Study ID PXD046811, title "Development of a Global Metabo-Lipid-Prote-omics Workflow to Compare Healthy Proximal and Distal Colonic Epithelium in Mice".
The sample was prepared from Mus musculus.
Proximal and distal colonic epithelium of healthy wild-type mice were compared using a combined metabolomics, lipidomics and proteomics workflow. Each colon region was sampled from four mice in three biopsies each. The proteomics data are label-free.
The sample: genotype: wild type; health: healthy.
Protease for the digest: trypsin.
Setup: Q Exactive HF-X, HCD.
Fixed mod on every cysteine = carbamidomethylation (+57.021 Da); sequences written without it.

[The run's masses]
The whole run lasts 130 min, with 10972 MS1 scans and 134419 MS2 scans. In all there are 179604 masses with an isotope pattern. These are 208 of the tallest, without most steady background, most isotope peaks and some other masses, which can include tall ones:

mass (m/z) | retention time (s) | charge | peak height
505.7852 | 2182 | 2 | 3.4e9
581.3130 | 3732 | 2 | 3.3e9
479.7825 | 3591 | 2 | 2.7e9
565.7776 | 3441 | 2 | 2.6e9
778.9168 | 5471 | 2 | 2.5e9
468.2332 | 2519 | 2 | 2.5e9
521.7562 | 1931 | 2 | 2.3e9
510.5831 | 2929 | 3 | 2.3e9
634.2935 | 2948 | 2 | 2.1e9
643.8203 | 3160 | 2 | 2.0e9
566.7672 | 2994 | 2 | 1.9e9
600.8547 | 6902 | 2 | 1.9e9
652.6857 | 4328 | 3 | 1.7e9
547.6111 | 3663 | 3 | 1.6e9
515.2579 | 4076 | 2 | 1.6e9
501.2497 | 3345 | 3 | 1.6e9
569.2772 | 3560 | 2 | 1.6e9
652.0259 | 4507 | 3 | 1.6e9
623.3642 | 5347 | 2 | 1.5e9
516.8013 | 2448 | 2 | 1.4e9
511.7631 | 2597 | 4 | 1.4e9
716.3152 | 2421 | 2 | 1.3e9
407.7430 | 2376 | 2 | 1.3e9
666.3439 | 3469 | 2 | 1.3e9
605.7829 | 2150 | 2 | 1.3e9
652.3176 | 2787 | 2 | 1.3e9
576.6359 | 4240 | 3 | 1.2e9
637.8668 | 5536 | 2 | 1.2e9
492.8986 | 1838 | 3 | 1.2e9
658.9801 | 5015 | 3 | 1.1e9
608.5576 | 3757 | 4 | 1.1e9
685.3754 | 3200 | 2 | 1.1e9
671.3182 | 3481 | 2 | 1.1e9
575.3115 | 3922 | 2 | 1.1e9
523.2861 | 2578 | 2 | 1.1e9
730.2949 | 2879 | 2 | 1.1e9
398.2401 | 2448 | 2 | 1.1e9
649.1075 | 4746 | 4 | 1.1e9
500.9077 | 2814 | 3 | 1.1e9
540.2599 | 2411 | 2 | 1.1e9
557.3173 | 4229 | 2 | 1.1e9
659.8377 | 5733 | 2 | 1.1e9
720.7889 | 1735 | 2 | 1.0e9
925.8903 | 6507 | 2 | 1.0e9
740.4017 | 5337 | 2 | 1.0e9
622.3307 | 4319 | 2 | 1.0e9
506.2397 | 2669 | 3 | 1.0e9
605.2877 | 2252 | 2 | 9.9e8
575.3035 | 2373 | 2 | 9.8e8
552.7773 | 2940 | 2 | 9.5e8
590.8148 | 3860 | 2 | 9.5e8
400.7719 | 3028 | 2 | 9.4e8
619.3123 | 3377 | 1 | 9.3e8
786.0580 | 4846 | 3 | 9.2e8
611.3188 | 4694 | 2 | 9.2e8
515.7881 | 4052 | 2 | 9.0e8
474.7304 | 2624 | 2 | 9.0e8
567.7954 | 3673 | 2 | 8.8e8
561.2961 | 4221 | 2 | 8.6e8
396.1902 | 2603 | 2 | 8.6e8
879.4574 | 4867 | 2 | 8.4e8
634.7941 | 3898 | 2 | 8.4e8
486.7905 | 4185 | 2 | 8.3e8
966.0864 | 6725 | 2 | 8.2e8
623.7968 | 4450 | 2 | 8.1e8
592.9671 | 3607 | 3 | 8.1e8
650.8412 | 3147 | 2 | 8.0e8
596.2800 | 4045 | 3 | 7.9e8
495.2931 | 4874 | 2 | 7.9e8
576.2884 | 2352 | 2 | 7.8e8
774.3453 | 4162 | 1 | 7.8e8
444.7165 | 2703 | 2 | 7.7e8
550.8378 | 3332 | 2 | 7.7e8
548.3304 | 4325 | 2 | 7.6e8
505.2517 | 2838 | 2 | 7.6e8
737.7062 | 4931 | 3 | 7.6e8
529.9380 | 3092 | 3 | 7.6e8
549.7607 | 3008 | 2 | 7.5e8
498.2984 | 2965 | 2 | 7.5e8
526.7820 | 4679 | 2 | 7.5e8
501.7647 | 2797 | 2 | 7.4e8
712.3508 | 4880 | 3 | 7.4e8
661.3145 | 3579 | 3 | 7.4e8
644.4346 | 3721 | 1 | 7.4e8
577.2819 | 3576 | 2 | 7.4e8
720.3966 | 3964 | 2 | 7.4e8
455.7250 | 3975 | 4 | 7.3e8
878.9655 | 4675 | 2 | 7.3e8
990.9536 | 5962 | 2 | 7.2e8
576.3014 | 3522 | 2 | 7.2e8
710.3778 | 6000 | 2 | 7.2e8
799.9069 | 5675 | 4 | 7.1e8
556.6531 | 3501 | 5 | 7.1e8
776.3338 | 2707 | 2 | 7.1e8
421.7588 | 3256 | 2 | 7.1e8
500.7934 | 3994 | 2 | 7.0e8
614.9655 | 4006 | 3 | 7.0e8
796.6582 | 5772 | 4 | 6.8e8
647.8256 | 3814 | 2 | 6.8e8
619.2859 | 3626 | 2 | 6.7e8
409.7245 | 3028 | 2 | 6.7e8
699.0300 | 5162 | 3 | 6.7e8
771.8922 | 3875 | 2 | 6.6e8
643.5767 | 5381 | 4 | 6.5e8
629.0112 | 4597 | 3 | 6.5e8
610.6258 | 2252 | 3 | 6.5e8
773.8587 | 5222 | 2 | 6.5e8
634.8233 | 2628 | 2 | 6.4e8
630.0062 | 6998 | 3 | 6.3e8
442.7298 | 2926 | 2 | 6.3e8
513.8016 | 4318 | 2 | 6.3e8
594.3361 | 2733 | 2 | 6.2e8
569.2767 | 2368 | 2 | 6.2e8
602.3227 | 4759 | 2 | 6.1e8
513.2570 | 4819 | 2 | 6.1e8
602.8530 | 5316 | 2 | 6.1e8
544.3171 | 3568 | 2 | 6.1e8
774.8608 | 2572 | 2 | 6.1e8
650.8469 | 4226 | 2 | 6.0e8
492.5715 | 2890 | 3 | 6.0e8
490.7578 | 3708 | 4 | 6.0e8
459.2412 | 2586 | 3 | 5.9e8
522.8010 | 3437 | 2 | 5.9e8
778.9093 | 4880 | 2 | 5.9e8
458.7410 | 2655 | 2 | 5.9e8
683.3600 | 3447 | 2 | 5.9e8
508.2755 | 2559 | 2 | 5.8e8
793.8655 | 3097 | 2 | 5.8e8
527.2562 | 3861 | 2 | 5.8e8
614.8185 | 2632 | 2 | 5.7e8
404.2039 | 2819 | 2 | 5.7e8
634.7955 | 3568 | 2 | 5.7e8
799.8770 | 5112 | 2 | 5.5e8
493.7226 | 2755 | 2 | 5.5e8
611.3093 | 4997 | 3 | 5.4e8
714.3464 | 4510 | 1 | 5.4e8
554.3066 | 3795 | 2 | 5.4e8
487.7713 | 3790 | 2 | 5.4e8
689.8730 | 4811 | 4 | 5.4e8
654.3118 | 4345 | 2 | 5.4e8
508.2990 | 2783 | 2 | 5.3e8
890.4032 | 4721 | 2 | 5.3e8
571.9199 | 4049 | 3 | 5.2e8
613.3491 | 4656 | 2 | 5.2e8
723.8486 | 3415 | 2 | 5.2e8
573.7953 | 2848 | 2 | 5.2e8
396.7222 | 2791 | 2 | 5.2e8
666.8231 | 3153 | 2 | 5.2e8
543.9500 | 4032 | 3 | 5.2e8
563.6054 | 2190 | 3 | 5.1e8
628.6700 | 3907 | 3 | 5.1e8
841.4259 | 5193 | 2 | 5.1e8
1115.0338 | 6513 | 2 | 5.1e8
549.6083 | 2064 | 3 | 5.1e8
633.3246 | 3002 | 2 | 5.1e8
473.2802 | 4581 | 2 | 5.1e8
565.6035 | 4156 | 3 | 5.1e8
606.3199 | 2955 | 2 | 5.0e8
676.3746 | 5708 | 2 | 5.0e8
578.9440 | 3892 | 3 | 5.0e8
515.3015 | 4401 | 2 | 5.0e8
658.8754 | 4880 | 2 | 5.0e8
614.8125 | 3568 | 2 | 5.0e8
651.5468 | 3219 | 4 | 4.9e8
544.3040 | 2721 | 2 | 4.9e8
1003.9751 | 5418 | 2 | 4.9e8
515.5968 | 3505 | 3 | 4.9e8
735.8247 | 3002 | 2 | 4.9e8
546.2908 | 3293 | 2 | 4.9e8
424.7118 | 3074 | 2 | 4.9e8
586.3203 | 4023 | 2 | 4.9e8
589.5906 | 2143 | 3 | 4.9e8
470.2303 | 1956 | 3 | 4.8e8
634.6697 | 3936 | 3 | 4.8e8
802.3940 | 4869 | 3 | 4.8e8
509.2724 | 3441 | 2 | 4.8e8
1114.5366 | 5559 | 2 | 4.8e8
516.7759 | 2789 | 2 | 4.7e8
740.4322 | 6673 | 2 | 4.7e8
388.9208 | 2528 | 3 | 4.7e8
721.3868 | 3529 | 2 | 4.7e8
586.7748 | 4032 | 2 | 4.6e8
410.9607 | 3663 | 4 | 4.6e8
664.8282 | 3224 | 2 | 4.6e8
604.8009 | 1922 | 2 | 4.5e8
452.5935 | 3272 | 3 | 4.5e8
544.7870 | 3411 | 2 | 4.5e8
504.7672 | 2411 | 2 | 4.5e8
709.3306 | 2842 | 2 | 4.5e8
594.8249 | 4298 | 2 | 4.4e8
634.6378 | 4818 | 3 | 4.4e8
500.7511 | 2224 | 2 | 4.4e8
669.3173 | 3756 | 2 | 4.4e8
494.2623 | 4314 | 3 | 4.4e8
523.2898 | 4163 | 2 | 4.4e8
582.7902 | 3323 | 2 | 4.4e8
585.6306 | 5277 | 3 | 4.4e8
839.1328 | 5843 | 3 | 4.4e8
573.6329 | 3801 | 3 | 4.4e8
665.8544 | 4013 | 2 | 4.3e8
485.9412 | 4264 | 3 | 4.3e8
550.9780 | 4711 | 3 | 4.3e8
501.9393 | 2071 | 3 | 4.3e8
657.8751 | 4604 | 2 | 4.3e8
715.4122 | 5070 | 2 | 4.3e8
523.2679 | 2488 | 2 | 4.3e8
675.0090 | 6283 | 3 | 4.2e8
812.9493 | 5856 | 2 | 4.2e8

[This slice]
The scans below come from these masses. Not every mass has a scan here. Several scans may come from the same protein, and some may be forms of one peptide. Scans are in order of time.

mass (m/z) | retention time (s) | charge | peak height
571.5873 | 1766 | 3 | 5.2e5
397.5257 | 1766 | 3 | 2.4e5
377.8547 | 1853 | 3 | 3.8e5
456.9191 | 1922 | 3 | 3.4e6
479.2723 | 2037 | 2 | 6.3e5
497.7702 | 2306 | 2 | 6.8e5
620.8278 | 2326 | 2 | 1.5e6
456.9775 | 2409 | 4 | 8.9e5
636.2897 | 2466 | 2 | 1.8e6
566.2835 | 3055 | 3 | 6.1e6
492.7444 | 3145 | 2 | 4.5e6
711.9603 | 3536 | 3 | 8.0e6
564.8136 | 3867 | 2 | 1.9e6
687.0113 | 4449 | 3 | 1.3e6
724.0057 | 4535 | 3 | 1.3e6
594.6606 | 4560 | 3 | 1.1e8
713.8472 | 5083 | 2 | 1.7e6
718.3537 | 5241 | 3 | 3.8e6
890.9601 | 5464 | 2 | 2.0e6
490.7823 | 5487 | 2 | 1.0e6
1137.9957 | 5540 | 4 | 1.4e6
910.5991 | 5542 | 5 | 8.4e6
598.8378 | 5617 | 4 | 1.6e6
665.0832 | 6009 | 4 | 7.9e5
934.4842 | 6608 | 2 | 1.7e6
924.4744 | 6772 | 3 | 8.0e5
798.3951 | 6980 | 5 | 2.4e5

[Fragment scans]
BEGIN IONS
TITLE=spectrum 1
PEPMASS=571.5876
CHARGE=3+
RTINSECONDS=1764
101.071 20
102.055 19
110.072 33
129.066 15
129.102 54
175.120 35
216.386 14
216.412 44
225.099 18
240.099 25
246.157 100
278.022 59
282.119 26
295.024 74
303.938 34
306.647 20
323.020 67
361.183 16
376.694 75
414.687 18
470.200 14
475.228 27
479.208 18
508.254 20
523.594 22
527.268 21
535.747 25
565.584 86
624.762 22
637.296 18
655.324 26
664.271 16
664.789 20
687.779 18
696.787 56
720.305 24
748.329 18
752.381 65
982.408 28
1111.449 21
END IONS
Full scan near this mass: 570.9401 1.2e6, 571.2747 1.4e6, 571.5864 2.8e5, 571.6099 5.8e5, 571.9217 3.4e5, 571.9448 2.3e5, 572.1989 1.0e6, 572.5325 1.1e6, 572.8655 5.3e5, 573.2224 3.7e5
Peak identities: 175.120 = y1, 475.228 = y5, 306.647 = y6++, 414.687 = y8++, 479.208 = y9++, 535.747 = y10++, 664.789 = y12++, 470.200 = y9-H2O++, 720.305 = y13-NH3++, 240.099 = b2-NH3, 101.071 = a1, 565.584 = parent-H2O+++, 102.055 = immonium E, 110.072 = immonium H
Likeliest peptide: QQQEELETDHGAGDR
Est. probability: 99%
Lower-ranked matches: -
Protein: Bystin (Bysl, O54825)

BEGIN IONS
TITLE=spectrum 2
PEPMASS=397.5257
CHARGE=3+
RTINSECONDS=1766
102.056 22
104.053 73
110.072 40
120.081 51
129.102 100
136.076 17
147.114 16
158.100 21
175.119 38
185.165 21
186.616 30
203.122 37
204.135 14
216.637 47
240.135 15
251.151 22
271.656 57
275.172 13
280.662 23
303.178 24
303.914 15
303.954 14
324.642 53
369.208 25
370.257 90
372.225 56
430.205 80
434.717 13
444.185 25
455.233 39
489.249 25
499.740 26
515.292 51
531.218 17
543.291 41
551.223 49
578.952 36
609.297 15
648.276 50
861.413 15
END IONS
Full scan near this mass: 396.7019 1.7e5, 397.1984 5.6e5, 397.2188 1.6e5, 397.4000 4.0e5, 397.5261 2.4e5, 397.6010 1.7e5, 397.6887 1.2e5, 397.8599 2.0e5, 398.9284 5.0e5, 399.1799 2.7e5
Peak identities: 175.119 = y1, 551.223 = y4, 648.276 = y5, 324.642 = y5++, 430.205 = b4, 543.291 = b5, 515.292 = a5, 102.056 = immonium E
Likeliest peptide: RSEGLPSECR
Est. probability: 90%
Lower-ranked matches: -
Protein: Homeodomain-only protein (Hopx, Q8R1H0)

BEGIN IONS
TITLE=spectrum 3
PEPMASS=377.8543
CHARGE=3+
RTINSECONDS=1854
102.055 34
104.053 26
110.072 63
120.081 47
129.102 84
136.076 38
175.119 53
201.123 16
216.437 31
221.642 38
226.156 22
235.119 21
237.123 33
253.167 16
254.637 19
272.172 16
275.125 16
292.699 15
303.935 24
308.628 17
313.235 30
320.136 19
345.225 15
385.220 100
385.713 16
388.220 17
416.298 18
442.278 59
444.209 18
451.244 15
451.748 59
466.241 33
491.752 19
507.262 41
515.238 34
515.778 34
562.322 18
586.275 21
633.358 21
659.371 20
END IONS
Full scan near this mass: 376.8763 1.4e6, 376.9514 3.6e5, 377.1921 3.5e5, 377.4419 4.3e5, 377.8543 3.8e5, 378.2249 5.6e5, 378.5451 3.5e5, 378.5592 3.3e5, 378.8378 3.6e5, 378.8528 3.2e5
Peak identities: 175.119 = y1, 562.322 = y4, 633.358 = y5, 385.713 = y6++, 491.752 = y8-H2O++, 102.055 = immonium E, 104.053 = immonium M, 110.072 = immonium H
Likeliest peptide: METHAHLHR
Est. probability: 99%
Lower-ranked matches: -
Protein: Bifunctional UDP-N-acetylglucosamine 2-epimerase/N-acetylmannosamine kinase (Gne, Q3UW64)

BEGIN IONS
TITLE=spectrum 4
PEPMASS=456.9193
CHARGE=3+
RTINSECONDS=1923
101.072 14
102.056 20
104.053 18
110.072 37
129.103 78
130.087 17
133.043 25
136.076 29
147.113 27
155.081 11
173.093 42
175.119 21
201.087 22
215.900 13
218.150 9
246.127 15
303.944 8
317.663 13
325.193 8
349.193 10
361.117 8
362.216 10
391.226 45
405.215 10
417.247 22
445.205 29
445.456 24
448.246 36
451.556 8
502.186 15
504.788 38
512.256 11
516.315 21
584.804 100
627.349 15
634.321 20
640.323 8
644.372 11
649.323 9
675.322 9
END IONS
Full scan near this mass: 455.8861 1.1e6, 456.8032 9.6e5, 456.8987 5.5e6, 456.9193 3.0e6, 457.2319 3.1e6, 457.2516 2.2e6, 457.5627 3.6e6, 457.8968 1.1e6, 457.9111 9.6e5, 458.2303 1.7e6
Peak identities: 147.113 = y1, 218.150 = y2, 417.247 = y4, 516.315 = y5, 644.372 = y6, 129.103 = y1-H2O, 130.087 = y1-NH3, 627.349 = y6-NH3, 101.072 = immonium Q, 104.053 = immonium M, 110.072 = immonium H
Likeliest peptide: KHQISMQVAQAK
Est. probability: 90%
Lower-ranked matches: -
Protein: 1-acyl-sn-glycerol-3-phosphate acyltransferase delta (Agpat4, Q8K4X7)

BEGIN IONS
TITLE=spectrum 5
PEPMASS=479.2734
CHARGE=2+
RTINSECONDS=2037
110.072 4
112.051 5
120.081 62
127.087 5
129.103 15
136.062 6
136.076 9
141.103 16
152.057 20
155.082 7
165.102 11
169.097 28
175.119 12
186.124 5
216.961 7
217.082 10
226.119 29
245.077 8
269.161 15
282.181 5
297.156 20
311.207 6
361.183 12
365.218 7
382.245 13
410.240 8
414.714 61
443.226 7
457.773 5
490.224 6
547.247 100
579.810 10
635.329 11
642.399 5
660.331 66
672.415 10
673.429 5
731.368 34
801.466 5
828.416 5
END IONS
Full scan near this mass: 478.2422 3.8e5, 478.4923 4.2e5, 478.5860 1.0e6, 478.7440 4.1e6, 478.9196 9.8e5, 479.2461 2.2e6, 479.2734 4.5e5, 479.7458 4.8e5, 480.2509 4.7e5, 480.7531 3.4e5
Peak identities: 175.119 = y1, 642.399 = y5, 217.082 = b2
Likeliest peptide: SEVEKLPR
Est. probability: 90%
Lower-ranked matches: -
Protein: Serine/threonine-protein kinase 10 (Stk10, O55098)
Likely interfering peptide: AGPALGEGER/2 at m/z 478.74, with 226.119 = b3, 297.156 = b4, 361.183 = y3, 410.240 = b5, 490.224 = y4, 547.247 = y5, 660.331 = y6, 731.368 = y7, 828.416 = y8

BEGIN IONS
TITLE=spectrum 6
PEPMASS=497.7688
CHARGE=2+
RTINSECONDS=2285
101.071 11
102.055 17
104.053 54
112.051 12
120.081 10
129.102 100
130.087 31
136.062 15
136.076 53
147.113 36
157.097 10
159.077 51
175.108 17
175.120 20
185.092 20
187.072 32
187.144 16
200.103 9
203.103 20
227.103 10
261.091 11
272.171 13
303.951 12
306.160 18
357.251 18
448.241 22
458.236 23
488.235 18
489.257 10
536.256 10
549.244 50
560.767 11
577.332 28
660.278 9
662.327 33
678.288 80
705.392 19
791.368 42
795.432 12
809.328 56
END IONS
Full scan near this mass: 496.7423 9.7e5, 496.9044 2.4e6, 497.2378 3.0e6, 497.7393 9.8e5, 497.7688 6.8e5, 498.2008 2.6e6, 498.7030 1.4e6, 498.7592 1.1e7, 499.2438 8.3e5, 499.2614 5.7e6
Peak identities: 147.113 = y1, 357.251 = y3, 129.102 = y1-H2O, 130.087 = y1-NH3, 489.257 = parent-NH3++
Likeliest peptide: DGGTGHIPLK
Est. probability: 60%
Lower-ranked matches: -
Protein: SPRY domain-containing protein 7 (Spryd7, Q3TFQ1), if the peptide is right

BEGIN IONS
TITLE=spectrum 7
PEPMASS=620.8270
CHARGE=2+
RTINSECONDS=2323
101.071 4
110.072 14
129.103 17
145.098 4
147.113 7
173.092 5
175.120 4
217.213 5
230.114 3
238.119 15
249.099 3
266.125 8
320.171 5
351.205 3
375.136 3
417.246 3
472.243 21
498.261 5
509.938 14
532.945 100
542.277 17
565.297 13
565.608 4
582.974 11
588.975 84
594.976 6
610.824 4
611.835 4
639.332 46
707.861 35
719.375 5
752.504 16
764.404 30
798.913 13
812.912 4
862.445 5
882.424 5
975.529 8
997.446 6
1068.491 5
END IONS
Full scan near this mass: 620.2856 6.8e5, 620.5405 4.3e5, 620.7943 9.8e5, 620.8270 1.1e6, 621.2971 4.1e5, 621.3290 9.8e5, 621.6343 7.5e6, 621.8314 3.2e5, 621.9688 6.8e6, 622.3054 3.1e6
Peak identities: 147.113 = y1, 417.246 = y4, 862.445 = y8, 975.529 = y9, 266.125 = b2, 129.103 = y1-H2O, 249.099 = b2-NH3, 101.071 = immonium Q, 110.072 = immonium H
Likeliest peptide: HQISMQVAQAK
Est. probability: 90%
Lower-ranked matches: -
Protein: 1-acyl-sn-glycerol-3-phosphate acyltransferase delta (Agpat4, Q8K4X7)

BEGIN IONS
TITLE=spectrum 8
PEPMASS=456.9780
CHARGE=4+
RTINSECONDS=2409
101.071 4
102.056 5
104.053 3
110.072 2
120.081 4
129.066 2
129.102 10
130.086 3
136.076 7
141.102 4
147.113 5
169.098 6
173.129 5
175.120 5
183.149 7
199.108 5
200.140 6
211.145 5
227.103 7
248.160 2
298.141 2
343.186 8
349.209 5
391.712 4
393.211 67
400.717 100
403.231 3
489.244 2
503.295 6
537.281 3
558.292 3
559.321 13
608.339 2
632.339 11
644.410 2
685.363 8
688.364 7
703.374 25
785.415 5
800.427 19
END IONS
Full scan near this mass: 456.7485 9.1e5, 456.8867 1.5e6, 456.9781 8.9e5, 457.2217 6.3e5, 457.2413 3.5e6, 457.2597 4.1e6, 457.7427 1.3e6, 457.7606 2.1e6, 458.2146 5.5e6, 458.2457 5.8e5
Peak identities: 147.113 = y1, 248.160 = y2, 349.209 = y3, 129.102 = y1-H2O, 130.086 = y1-NH3, 102.056 = immonium E, 120.081 = immonium F
Likeliest peptide: SPKGEFKDEEETVTTK
Est. probability: 60%
Lower-ranked matches: -
Protein: Clathrin interactor 1 (Clint1, Q99KN9), if the peptide is right
Likely interfering peptide: GAPEGVIDR/2 at m/z 457.24, with 129.066 = b2, 175.120 = y1, 403.231 = y3, 559.321 = y5, 688.364 = y6, 785.415 = y7

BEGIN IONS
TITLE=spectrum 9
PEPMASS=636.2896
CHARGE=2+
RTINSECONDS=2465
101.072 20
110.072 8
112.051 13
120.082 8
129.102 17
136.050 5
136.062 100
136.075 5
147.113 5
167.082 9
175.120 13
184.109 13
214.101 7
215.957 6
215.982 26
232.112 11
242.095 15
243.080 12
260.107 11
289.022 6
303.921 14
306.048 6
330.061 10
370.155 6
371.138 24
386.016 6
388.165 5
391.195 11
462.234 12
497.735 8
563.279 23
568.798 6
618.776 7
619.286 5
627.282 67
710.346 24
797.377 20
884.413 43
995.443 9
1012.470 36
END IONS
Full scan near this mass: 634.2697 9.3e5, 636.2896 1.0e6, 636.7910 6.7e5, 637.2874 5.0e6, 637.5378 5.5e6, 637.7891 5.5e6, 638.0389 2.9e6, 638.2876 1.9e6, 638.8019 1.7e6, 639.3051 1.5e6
Peak identities: 175.120 = y1, 391.195 = y3, 462.234 = y4, 563.279 = y5, 710.346 = y6, 797.377 = y7, 884.413 = y8, 1012.470 = y9, 260.107 = b2, 388.165 = b3, 995.443 = y9-NH3, 497.735 = y9-H2O++, 242.095 = b2-H2O, 243.080 = b2-NH3, 370.155 = b3-H2O, 371.138 = b3-NH3, 101.072 = a1, 232.112 = a2, 627.282 = parent-H2O++, 120.082 = immonium F
Likeliest peptide: QMQSSFTASER
Est. probability: 99%
Lower-ranked matches: -
Protein: Kinectin (Ktn1, Q61595)

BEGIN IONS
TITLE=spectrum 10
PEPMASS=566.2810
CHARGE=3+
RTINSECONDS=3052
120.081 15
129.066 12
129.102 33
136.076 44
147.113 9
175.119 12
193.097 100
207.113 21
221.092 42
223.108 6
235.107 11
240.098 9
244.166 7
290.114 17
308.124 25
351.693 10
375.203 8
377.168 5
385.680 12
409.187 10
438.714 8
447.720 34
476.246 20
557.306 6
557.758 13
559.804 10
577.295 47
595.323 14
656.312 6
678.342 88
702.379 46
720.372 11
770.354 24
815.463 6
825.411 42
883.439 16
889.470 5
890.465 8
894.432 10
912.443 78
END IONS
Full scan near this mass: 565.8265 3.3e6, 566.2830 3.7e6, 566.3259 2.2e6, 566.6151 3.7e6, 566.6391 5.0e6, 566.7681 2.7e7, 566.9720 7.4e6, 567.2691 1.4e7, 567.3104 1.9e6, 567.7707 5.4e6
Peak identities: 147.113 = y1, 559.804 = y9++, 595.323 = y10++, 720.372 = y12++, 129.102 = y1-H2O, 240.098 = b2-H2O, 120.081 = immonium F, 136.076 = immonium Y
Likeliest peptide: EQSYAGPHELYFKK
Est. probability: 90%
Lower-ranked matches: -
Protein: Bifunctional UDP-N-acetylglucosamine 2-epimerase/N-acetylmannosamine kinase (Gne, Q3UW64)
Likely interfering peptide: GYSFTTTAER/2 at m/z 566.77, with 175.119 = y1, 221.092 = b2, 308.124 = b3, 476.246 = y4, 577.295 = y5, 678.342 = y6, 825.411 = y7, 912.443 = y8

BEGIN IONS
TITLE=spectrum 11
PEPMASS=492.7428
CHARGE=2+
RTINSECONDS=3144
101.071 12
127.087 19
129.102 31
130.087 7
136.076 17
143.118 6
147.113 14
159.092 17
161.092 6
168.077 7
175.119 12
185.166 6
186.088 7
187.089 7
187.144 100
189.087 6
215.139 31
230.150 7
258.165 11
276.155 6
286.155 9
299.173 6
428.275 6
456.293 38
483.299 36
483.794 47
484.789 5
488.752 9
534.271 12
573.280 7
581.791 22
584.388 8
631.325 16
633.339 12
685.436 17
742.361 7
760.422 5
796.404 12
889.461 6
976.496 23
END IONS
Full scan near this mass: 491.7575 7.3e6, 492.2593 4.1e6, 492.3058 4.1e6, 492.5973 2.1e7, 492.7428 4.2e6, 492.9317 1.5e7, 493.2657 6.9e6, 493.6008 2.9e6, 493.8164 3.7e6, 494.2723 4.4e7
Peak identities: 175.119 = y1, 534.271 = y4, 633.339 = y5, 796.404 = y6, 189.087 = b2, 161.092 = a2, 136.076 = immonium Y
Likeliest peptide: STYVMEVR
Est. probability: 90%
Lower-ranked matches: -
Protein: Kinectin (Ktn1, Q61595)

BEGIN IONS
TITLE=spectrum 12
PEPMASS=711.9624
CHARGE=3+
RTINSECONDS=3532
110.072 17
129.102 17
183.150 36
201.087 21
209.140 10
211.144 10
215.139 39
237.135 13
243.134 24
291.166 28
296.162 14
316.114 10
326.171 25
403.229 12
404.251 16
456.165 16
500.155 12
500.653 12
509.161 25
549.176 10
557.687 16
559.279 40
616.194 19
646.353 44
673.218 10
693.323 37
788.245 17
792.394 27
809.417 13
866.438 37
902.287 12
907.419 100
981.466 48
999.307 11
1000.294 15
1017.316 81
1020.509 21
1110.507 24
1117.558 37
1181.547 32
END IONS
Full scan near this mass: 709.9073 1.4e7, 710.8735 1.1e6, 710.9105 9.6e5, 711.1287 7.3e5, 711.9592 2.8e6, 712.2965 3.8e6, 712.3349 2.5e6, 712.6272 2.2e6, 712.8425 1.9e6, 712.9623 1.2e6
Peak identities: 291.166 = y3, 404.251 = y4, 693.323 = y6, 792.394 = y7, 907.419 = y8, 1020.509 = y9, 1117.558 = y10, 559.279 = y10++, 456.165 = b4, 616.194 = b5, 673.218 = b6, 788.245 = b7, 902.287 = b8, 1017.316 = b9, 509.161 = b9++, 557.687 = b10++, 129.102 = y1-H2O, 999.307 = b9-H2O, 1000.294 = b9-NH3, 500.155 = b9-H2O++, 500.653 = b9-NH3++, 549.176 = b10-NH3++, 183.150 = internal-PI-CO, 211.144 = internal-PI, 326.171 = internal-DPI, 110.072 = immonium H
Likeliest peptide: HTGCCGDNDPIDVCEIGSK
Est. probability: 99%
Lower-ranked matches: -
Protein: Inorganic pyrophosphatase (Ppa1, Q9D819)
Likely interfering peptide: ELAEDGYSGVEVR/2 at m/z 712.34, with 243.134 = b2, 403.229 = y3, 646.353 = y6, 809.417 = y7, 866.438 = y8, 981.466 = y9, 1110.507 = y10, 1181.547 = y11

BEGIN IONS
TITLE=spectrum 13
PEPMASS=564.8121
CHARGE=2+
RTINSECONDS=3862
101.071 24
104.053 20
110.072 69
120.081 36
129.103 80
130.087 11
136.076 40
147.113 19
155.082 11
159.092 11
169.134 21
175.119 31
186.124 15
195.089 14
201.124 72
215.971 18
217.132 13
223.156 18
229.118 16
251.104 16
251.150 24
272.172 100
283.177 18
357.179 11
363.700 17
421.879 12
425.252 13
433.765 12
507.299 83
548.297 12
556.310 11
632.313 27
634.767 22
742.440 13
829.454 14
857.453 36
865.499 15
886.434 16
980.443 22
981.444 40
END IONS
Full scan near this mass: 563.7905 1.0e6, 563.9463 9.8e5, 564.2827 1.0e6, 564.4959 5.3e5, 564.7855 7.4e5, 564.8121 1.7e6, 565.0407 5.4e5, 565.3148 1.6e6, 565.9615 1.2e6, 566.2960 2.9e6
Peak identities: none
Likeliest peptide: no peptide assigned

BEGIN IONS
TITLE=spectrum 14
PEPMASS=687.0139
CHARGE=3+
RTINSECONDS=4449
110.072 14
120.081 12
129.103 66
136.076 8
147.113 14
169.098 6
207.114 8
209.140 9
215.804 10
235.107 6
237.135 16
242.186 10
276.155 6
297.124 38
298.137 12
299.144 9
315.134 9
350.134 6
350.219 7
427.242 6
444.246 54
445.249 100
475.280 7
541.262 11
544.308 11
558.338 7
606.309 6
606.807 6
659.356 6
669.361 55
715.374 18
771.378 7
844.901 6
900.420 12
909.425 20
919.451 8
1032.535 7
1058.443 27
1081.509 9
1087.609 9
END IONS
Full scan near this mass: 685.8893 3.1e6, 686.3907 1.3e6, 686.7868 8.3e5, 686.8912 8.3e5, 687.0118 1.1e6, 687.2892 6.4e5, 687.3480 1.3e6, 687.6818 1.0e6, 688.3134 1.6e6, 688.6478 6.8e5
Peak identities: 147.113 = y1, 276.155 = y2, 919.451 = y7, 1032.535 = y8, 844.901 = y14++, 909.425 = y15++, 242.186 = b2, 129.103 = y1-H2O, 900.420 = y15-H2O++, 771.378 = b7-H2O, 110.072 = immonium H
Likeliest peptide: LKEASEMHTLLQLECEK
Est. probability: 90%
Lower-ranked matches: -
Protein: Kinectin (Ktn1, Q61595)

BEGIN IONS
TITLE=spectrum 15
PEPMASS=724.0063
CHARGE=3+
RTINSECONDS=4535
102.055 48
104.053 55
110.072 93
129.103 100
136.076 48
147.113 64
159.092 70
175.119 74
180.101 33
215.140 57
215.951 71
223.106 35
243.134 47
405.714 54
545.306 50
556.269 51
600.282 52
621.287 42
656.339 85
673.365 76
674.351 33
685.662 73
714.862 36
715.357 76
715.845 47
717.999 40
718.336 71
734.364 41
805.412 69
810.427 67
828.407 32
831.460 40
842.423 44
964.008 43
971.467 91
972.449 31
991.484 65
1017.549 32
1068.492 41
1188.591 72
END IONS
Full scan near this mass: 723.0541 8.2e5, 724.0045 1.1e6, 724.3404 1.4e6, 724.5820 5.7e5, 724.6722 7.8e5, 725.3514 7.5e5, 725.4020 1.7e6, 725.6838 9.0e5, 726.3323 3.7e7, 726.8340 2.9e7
Peak identities: 175.119 = y1, 545.306 = y4, 673.365 = y5, 810.427 = y6, 405.714 = y6++, 1068.492 = y8, 600.282 = y9++, 685.662 = y16+++, 656.339 = b6, 842.423 = b7, 971.467 = b8, 717.999 = parent-H2O+++, 718.336 = parent-NH3+++, 102.055 = immonium E, 104.053 = immonium M, 110.072 = immonium H, 159.092 = immonium W
Likeliest peptide: DREAALWEMEEHQLQER
Est. probability: 99%
Lower-ranked matches: -
Protein: Serine/threonine-protein kinase 10 (Stk10, O55098)

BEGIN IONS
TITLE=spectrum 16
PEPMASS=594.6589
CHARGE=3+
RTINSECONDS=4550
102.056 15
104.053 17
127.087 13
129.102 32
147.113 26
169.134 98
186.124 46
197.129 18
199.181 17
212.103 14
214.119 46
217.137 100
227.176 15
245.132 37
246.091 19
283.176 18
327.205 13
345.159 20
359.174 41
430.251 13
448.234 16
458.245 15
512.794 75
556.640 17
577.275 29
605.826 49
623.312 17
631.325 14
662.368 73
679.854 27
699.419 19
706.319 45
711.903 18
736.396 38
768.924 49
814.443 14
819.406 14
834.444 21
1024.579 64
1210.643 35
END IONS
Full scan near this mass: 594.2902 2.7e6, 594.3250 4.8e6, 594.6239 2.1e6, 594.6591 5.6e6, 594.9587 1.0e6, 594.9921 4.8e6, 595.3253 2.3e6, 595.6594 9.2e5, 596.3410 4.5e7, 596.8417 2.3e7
Peak identities: 147.113 = y1, 623.312 = y11++, 679.854 = y12++, 736.396 = y13++, 556.640 = y15+++, 212.103 = b3, 129.102 = y1-H2O, 102.056 = immonium E, 104.053 = immonium M
Likeliest peptide: GGPVILADEIKNPAMEK
Est. probability: 90%
Lower-ranked matches: -
Protein: Arfaptin-1 (Arfip1, G5E8V9)
Likely interfering peptide: IMNVIGEPIDERGPIK/3 at m/z 594.33, with 245.132 = b2, 359.174 = b3, 458.245 = b4, 699.419 = y6, 814.443 = y7, 1024.579 = y9, 1210.643 = y11

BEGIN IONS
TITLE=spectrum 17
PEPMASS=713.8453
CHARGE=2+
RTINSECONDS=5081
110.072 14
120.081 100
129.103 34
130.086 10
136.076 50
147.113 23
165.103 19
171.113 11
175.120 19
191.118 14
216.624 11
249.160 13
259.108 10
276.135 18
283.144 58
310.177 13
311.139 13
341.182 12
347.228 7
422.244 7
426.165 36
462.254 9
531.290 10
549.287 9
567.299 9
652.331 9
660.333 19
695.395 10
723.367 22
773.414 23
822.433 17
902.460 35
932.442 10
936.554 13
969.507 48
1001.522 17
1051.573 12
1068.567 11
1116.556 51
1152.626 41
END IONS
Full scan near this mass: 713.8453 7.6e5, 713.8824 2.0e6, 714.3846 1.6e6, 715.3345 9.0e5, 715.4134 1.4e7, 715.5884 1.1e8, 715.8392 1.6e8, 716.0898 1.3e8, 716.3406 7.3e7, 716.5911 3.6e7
Peak identities: 175.120 = y1, 531.290 = y4, 660.333 = y5, 773.414 = y6, 902.460 = y7, 1001.522 = y8, 1116.556 = y9, 311.139 = b2, 426.165 = b3, 283.144 = a2, 120.081 = immonium F, 136.076 = immonium Y
Likeliest peptide: FYDVELENLER
Est. probability: 99%
Lower-ranked matches: -
Protein: Serine/threonine-protein kinase 10 (Stk10, O55098)
Likely interfering peptide: LGSTVFVANLDYK/2 at m/z 713.88, with 147.113 = y1, 171.113 = b2, 310.177 = y2, 652.331 = y5, 723.367 = y6, 822.433 = y7, 969.507 = y8

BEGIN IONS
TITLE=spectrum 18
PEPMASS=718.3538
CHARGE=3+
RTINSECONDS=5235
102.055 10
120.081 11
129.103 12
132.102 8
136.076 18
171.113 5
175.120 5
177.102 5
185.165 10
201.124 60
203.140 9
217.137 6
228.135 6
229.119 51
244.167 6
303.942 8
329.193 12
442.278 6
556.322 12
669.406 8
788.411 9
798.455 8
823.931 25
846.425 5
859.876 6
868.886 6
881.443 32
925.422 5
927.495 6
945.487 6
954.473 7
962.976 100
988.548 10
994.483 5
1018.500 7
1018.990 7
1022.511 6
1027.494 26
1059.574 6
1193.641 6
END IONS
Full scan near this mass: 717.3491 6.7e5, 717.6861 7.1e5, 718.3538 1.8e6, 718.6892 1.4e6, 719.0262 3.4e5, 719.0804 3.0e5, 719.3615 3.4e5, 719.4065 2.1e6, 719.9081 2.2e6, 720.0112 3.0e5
Peak identities: 175.120 = y1, 329.193 = y3, 442.278 = y4, 556.322 = y5, 669.406 = y6, 798.455 = y7, 927.495 = y8, 788.411 = y13++, 823.931 = y14++, 881.443 = y15++, 962.976 = y16++, 1027.494 = y17++, 229.119 = b2, 1018.500 = y17-H2O++, 1018.990 = y17-NH3++, 201.124 = a2, 171.113 = internal-LG, 228.135 = internal-LN, 102.055 = immonium E, 136.076 = immonium Y
Likeliest peptide: VEYDAYRTDLEELNLGPR
Est. probability: 99%
Lower-ranked matches: -
Protein: Arfaptin-1 (Arfip1, G5E8V9)

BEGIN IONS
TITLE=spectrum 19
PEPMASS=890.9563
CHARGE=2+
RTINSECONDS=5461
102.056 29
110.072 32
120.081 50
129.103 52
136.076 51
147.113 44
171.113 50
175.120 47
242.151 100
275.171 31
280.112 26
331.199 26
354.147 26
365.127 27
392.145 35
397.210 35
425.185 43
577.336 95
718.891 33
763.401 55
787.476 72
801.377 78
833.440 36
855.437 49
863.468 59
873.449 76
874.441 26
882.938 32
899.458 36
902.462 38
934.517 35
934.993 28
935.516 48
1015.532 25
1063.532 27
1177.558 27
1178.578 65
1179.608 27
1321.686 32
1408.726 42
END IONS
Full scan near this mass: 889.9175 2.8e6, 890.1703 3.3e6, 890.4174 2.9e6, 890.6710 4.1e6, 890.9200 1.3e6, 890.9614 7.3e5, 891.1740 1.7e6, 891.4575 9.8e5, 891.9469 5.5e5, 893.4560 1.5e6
Peak identities: 147.113 = y1, 577.336 = y5, 787.476 = y7, 1321.686 = y12, 1408.726 = y13, 171.113 = b2, 242.151 = b3, 129.103 = y1-H2O, 120.081 = immonium F, 136.076 = immonium Y
Likeliest peptide: VAAMSGTN[Deamidated]NFPLPYGIK
Est. probability: 50%
Lower-ranked matches: VAAMSGTNN[Deamidated]FPLPYGIK - 30%
The peaks do not settle the modification site.
Protein: Type 2 lactosamine alpha-2,3-sialyltransferase (St3gal6, Q8VIB3), if the peptide is right

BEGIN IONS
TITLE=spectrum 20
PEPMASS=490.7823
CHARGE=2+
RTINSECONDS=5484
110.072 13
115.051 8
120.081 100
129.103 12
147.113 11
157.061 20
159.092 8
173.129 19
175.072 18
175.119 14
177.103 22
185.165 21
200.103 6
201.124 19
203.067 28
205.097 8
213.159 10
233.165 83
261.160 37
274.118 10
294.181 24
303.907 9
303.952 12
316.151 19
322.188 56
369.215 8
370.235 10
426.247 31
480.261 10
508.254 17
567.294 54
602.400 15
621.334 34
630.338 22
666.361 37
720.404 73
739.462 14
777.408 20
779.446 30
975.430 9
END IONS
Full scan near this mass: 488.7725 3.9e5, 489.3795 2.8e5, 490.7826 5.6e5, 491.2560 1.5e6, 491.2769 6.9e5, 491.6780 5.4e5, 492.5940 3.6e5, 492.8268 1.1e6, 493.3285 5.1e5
Peak identities: 175.119 = y1, 322.188 = y2, 508.254 = y4, 621.334 = y5, 720.404 = y6, 261.160 = b2, 233.165 = a2, 185.165 = internal-IV-CO, 213.159 = internal-IV, 120.081 = immonium F
Likeliest peptide: FIVIADFR
Est. probability: 99%
Lower-ranked matches: -
Protein: Ribose-5-phosphate isomerase (Rpia, P47968)
Likely interfering peptide: SDLVSWFK/2 at m/z 491.26, with 147.113 = y1, 203.067 = b2, 294.181 = y2, 316.151 = b3, 480.261 = y3, 567.294 = y4, 666.361 = y5, 779.446 = y6

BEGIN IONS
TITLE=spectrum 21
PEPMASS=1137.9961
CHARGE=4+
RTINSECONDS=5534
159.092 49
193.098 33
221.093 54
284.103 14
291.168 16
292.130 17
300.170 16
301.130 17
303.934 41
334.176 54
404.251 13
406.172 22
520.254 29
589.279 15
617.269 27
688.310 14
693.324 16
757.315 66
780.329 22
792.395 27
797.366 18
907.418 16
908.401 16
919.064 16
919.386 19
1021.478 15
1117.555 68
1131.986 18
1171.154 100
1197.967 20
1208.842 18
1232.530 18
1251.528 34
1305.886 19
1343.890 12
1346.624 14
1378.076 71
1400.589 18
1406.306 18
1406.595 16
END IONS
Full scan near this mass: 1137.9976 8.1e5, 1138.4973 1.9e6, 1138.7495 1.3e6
Against scan 12, this peptide measures about 2415.09 Da heavier. Shared peaks include scan 12's y3, y4, y6, y7, y8 and y10.
Peak identities: 291.168 = y3, 404.251 = y4, 693.324 = y6, 792.395 = y7, 907.418 = y8, 1117.555 = y10, 1346.624 = y12, 1232.530 = y22++, 1378.076 = y25++, 919.064 = y25+++, 1171.154 = y31+++, 1208.842 = y32+++, 1251.528 = y34+++, 1305.886 = y35+++, 1343.890 = y36+++, 221.093 = b2, 334.176 = b3, 520.254 = b4, 797.366 = b6, 617.269 = b5-NH3, 780.329 = b6-NH3, 908.401 = b8-NH3, 1021.478 = b9-NH3, 193.098 = a2, 292.130 = internal-YGA, 300.170 = internal-IW, 301.130 = internal-WN, 406.172 = internal-NYGA, 757.315 = internal-PQTWED, 159.092 = immonium W
Likeliest peptide: GYIWNYGAIPQTWEDPGHSDKHTGCCGDNDPIDVCEIGSK
Est. probability: 90%
Lower-ranked matches: -
Protein: Inorganic pyrophosphatase (Ppa1, Q9D819)

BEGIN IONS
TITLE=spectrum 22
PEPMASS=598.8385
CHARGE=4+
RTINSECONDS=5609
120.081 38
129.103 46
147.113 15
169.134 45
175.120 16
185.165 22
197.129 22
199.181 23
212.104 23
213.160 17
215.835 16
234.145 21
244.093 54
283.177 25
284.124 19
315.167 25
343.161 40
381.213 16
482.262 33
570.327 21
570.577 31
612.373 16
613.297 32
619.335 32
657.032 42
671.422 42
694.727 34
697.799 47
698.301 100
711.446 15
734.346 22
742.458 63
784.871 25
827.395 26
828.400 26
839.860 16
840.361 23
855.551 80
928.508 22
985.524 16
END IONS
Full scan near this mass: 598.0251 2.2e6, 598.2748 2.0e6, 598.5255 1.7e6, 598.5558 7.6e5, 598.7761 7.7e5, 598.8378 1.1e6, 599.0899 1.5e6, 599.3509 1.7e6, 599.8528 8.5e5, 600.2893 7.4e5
Peak identities: 175.120 = y1, 928.508 = y16++, 619.335 = y16+++, 657.032 = y17+++, 694.727 = y18+++, 570.327 = y20++++, 212.104 = b3, 612.373 = y5-NH3, 570.577 = y20++++ isotope
Likeliest peptide: GGPVILADEIKNPAMEKLELVR
Est. probability: 60%
Lower-ranked matches: -
Protein: Arfaptin-1 (Arfip1, G5E8V9), if the peptide is right
Likely interfering peptide: DAGVIAGLNVLR/2 at m/z 599.35, with 244.093 = b3, 343.161 = b4, 671.422 = y6, 742.458 = y7

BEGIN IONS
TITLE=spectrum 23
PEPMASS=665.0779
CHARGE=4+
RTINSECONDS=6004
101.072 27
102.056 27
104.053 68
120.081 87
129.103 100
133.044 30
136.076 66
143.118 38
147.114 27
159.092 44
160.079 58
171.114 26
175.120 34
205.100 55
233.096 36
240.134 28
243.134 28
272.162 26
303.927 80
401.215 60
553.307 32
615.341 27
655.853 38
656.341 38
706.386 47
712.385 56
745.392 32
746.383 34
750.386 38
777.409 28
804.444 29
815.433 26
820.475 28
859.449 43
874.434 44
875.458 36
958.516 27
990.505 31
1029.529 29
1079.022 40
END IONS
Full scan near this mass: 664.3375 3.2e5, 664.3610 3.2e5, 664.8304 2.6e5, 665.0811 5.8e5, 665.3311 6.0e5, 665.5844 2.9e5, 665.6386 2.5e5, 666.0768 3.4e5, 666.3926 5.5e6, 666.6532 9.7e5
Peak identities: 175.120 = y1, 655.853 = y11++, 712.385 = y12++, 1079.022 = y18++, 240.134 = b2-H2O, 102.056 = a1, 101.072 = immonium Q, 133.044 = immonium C(cam)
Likeliest peptide: EKEITDLCN[Deamidated]ELESLKNAVEHQR isolated at M+1
Est. probability: 40%
Lower-ranked matches: EKEITDLCNELESLKN[Deamidated]AVEHQR isolated at M+1 - 15%
Protein: Kinectin (Ktn1, Q61595), if the peptide is right

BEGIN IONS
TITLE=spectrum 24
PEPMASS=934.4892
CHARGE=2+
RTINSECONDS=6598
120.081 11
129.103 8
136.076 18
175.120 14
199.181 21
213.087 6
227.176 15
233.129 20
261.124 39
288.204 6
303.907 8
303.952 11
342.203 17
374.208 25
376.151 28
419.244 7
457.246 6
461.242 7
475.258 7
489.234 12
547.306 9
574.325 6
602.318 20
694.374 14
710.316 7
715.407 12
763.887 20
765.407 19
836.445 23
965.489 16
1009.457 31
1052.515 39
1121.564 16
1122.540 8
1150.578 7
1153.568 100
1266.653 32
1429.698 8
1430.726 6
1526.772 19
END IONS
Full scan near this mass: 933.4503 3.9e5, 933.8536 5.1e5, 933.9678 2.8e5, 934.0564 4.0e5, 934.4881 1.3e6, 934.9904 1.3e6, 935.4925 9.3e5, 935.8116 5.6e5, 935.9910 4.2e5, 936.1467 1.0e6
Peak identities: 175.120 = y1, 288.204 = y2, 419.244 = y3, 547.306 = y4, 694.374 = y5, 765.407 = y6, 836.445 = y7, 965.489 = y8, 1052.515 = y9, 1153.568 = y10, 1266.653 = y11, 1526.772 = y13, 763.887 = y13++, 227.176 = b2, 342.203 = b3, 602.318 = b5, 715.407 = b6, 199.181 = a2, 574.325 = a5, 213.087 = internal-DP, 233.129 = internal-PY-CO, 261.124 = internal-PY, 374.208 = internal-PYI, 376.151 = internal-DPY, 475.258 = internal-PYIT, 489.234 = internal-LDPY, 120.081 = immonium F, 136.076 = immonium Y
Likeliest peptide: ILDPYITSEAAFQMLR
Est. probability: 99%
Lower-ranked matches: -
Protein: Type 2 lactosamine alpha-2,3-sialyltransferase (St3gal6, Q8VIB3)

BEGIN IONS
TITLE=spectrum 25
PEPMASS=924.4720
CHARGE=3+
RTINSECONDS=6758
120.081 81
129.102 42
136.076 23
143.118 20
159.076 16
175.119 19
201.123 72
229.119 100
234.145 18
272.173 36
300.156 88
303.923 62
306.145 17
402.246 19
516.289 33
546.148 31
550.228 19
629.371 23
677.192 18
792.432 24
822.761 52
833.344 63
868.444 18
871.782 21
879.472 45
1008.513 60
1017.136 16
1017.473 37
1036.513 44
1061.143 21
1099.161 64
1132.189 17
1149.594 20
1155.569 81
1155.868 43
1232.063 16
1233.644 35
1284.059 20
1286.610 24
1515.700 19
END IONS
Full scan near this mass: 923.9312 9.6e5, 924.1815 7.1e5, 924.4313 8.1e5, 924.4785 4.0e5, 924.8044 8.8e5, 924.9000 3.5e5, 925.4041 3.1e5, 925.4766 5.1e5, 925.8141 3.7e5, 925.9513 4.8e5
Peak identities: 234.145 = y2, 1036.513 = y10, 1149.594 = y11, 1233.644 = y23++, 822.761 = y23+++, 871.782 = y24+++, 159.076 = b2, 306.145 = b3, 868.444 = b16++, 129.102 = y1-H2O, 120.081 = immonium F
Likeliest peptide: SAFPFSDKLGELSDKIGSTIDDTISK
Est. probability: 60%
Lower-ranked matches: -
Protein: Clathrin interactor 1 (Clint1, Q99KN9), if the peptide is right

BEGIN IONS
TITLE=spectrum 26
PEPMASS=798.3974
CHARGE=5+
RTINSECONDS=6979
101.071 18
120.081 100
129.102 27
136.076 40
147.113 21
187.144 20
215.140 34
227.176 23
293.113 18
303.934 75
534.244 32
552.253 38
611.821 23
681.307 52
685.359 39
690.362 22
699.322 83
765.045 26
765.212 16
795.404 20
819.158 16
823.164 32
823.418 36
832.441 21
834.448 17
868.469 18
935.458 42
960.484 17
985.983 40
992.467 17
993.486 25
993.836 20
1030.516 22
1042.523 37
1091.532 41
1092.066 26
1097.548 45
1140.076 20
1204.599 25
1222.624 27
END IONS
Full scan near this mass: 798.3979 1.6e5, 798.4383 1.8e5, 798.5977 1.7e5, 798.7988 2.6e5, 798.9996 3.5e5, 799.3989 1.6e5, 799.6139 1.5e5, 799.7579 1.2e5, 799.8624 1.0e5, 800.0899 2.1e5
Peak identities: 147.113 = y1, 832.441 = y7, 992.467 = y8, 552.253 = b5, 699.322 = b6, 129.102 = y1-H2O, 1030.516 = y17-H2O++, 534.244 = b5-H2O, 681.307 = b6-H2O, 1204.599 = b21-NH3++, 101.071 = immonium Q, 120.081 = immonium F
Likeliest peptide: HQQASFPSQEELQTVISEKEKEITDLCNELESLK
Est. probability: 60%
Lower-ranked matches: -
Protein: Kinectin (Ktn1, Q61595), if the peptide is right

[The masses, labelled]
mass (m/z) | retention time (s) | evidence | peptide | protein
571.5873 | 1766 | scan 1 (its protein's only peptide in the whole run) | QQQEELETDHGAGDR | Bysl (rests on one peptide)
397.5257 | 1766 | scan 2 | RSEGLPSECR | Hopx
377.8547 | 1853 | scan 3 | METHAHLHR | Gne
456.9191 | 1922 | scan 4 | KHQISMQVAQAK | Agpat4
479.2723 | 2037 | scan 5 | SEVEKLPR | Stk10
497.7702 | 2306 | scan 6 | DGGTGHIPLK (uncertain) | Spryd7, if the peptide is right
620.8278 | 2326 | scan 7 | HQISMQVAQAK | Agpat4
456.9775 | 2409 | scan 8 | SPKGEFKDEEETVTTK (uncertain) | Clint1, if the peptide is right
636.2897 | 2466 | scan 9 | QMQSSFTASER | Ktn1
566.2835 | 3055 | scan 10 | EQSYAGPHELYFKK | Gne
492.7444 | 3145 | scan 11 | STYVMEVR | Ktn1
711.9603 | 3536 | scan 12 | HTGCCGDNDPIDVCEIGSK | Ppa1
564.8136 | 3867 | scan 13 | unknown | -
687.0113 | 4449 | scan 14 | LKEASEMHTLLQLECEK | Ktn1
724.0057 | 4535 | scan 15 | DREAALWEMEEHQLQER | Stk10
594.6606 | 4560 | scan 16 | GGPVILADEIKNPAMEK | Arfip1
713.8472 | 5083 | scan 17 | FYDVELENLER | Stk10
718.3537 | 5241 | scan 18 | VEYDAYRTDLEELNLGPR | Arfip1
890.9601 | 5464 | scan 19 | VAAMSGTN[Deamidated]NFPLPYGIK (uncertain) | St3gal6, if the peptide is right
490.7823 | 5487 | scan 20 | FIVIADFR | Rpia
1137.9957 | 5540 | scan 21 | GYIWNYGAIPQTWEDPGHSDKHTGCCGDNDPIDVCEIGSK | Ppa1
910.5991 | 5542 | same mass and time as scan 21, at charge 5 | GYIWNYGAIPQTWEDPGHSDKHTGCCGDNDPIDVCEIGSK | Ppa1
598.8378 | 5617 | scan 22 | GGPVILADEIKNPAMEKLELVR (uncertain) | Arfip1, if the peptide is right
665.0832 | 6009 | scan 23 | EKEITDLCN[Deamidated]ELESLKNAVEHQR isolated at M+1 (only a guess) | Ktn1, if the peptide is right
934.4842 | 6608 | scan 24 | ILDPYITSEAAFQMLR | St3gal6
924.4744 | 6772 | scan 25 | SAFPFSDKLGELSDKIGSTIDDTISK (uncertain) | Clint1, if the peptide is right
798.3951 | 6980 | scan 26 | HQQASFPSQEELQTVISEKEKEITDLCNELESLK (uncertain) | Ktn1, if the peptide is right

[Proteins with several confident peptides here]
- Scans 3 and 10: 2 peptides of Bifunctional UDP-N-acetylglucosamine 2-epimerase/N-acetylmannosamine kinase (Gne, Q3UW64). These scans cover residues 1-23 of its 753 residues.
- Scans 4 and 7: 2 peptides of 1-acyl-sn-glycerol-3-phosphate acyltransferase delta (Agpat4, Q8K4X7). These scans cover residues 184-195 of its 378 residues.
- Scans 5, 15 and 17: 3 peptides of Serine/threonine-protein kinase 10 (Stk10, O55098). These scans cover residues 607-617, 665-672 and 737-753 of its 966 residues.
- Scans 9, 11 and 14: 3 peptides of Kinectin (Ktn1, Q61595). These scans cover residues 1098-1114, 1153-1163 and 1197-1204 of its 1327 residues. Scans 23 and 26 may belong here too.
- Scans 12 and 21: 2 peptides of Inorganic pyrophosphatase (Ppa1, Q9D819). These scans cover residues 89-128 of its 289 residues.
- Scans 16 and 18: 2 peptides of Arfaptin-1 (Arfip1, G5E8V9). These scans cover residues 108-124 and 265-282 of its 373 residues. Scan 22 may belong here too.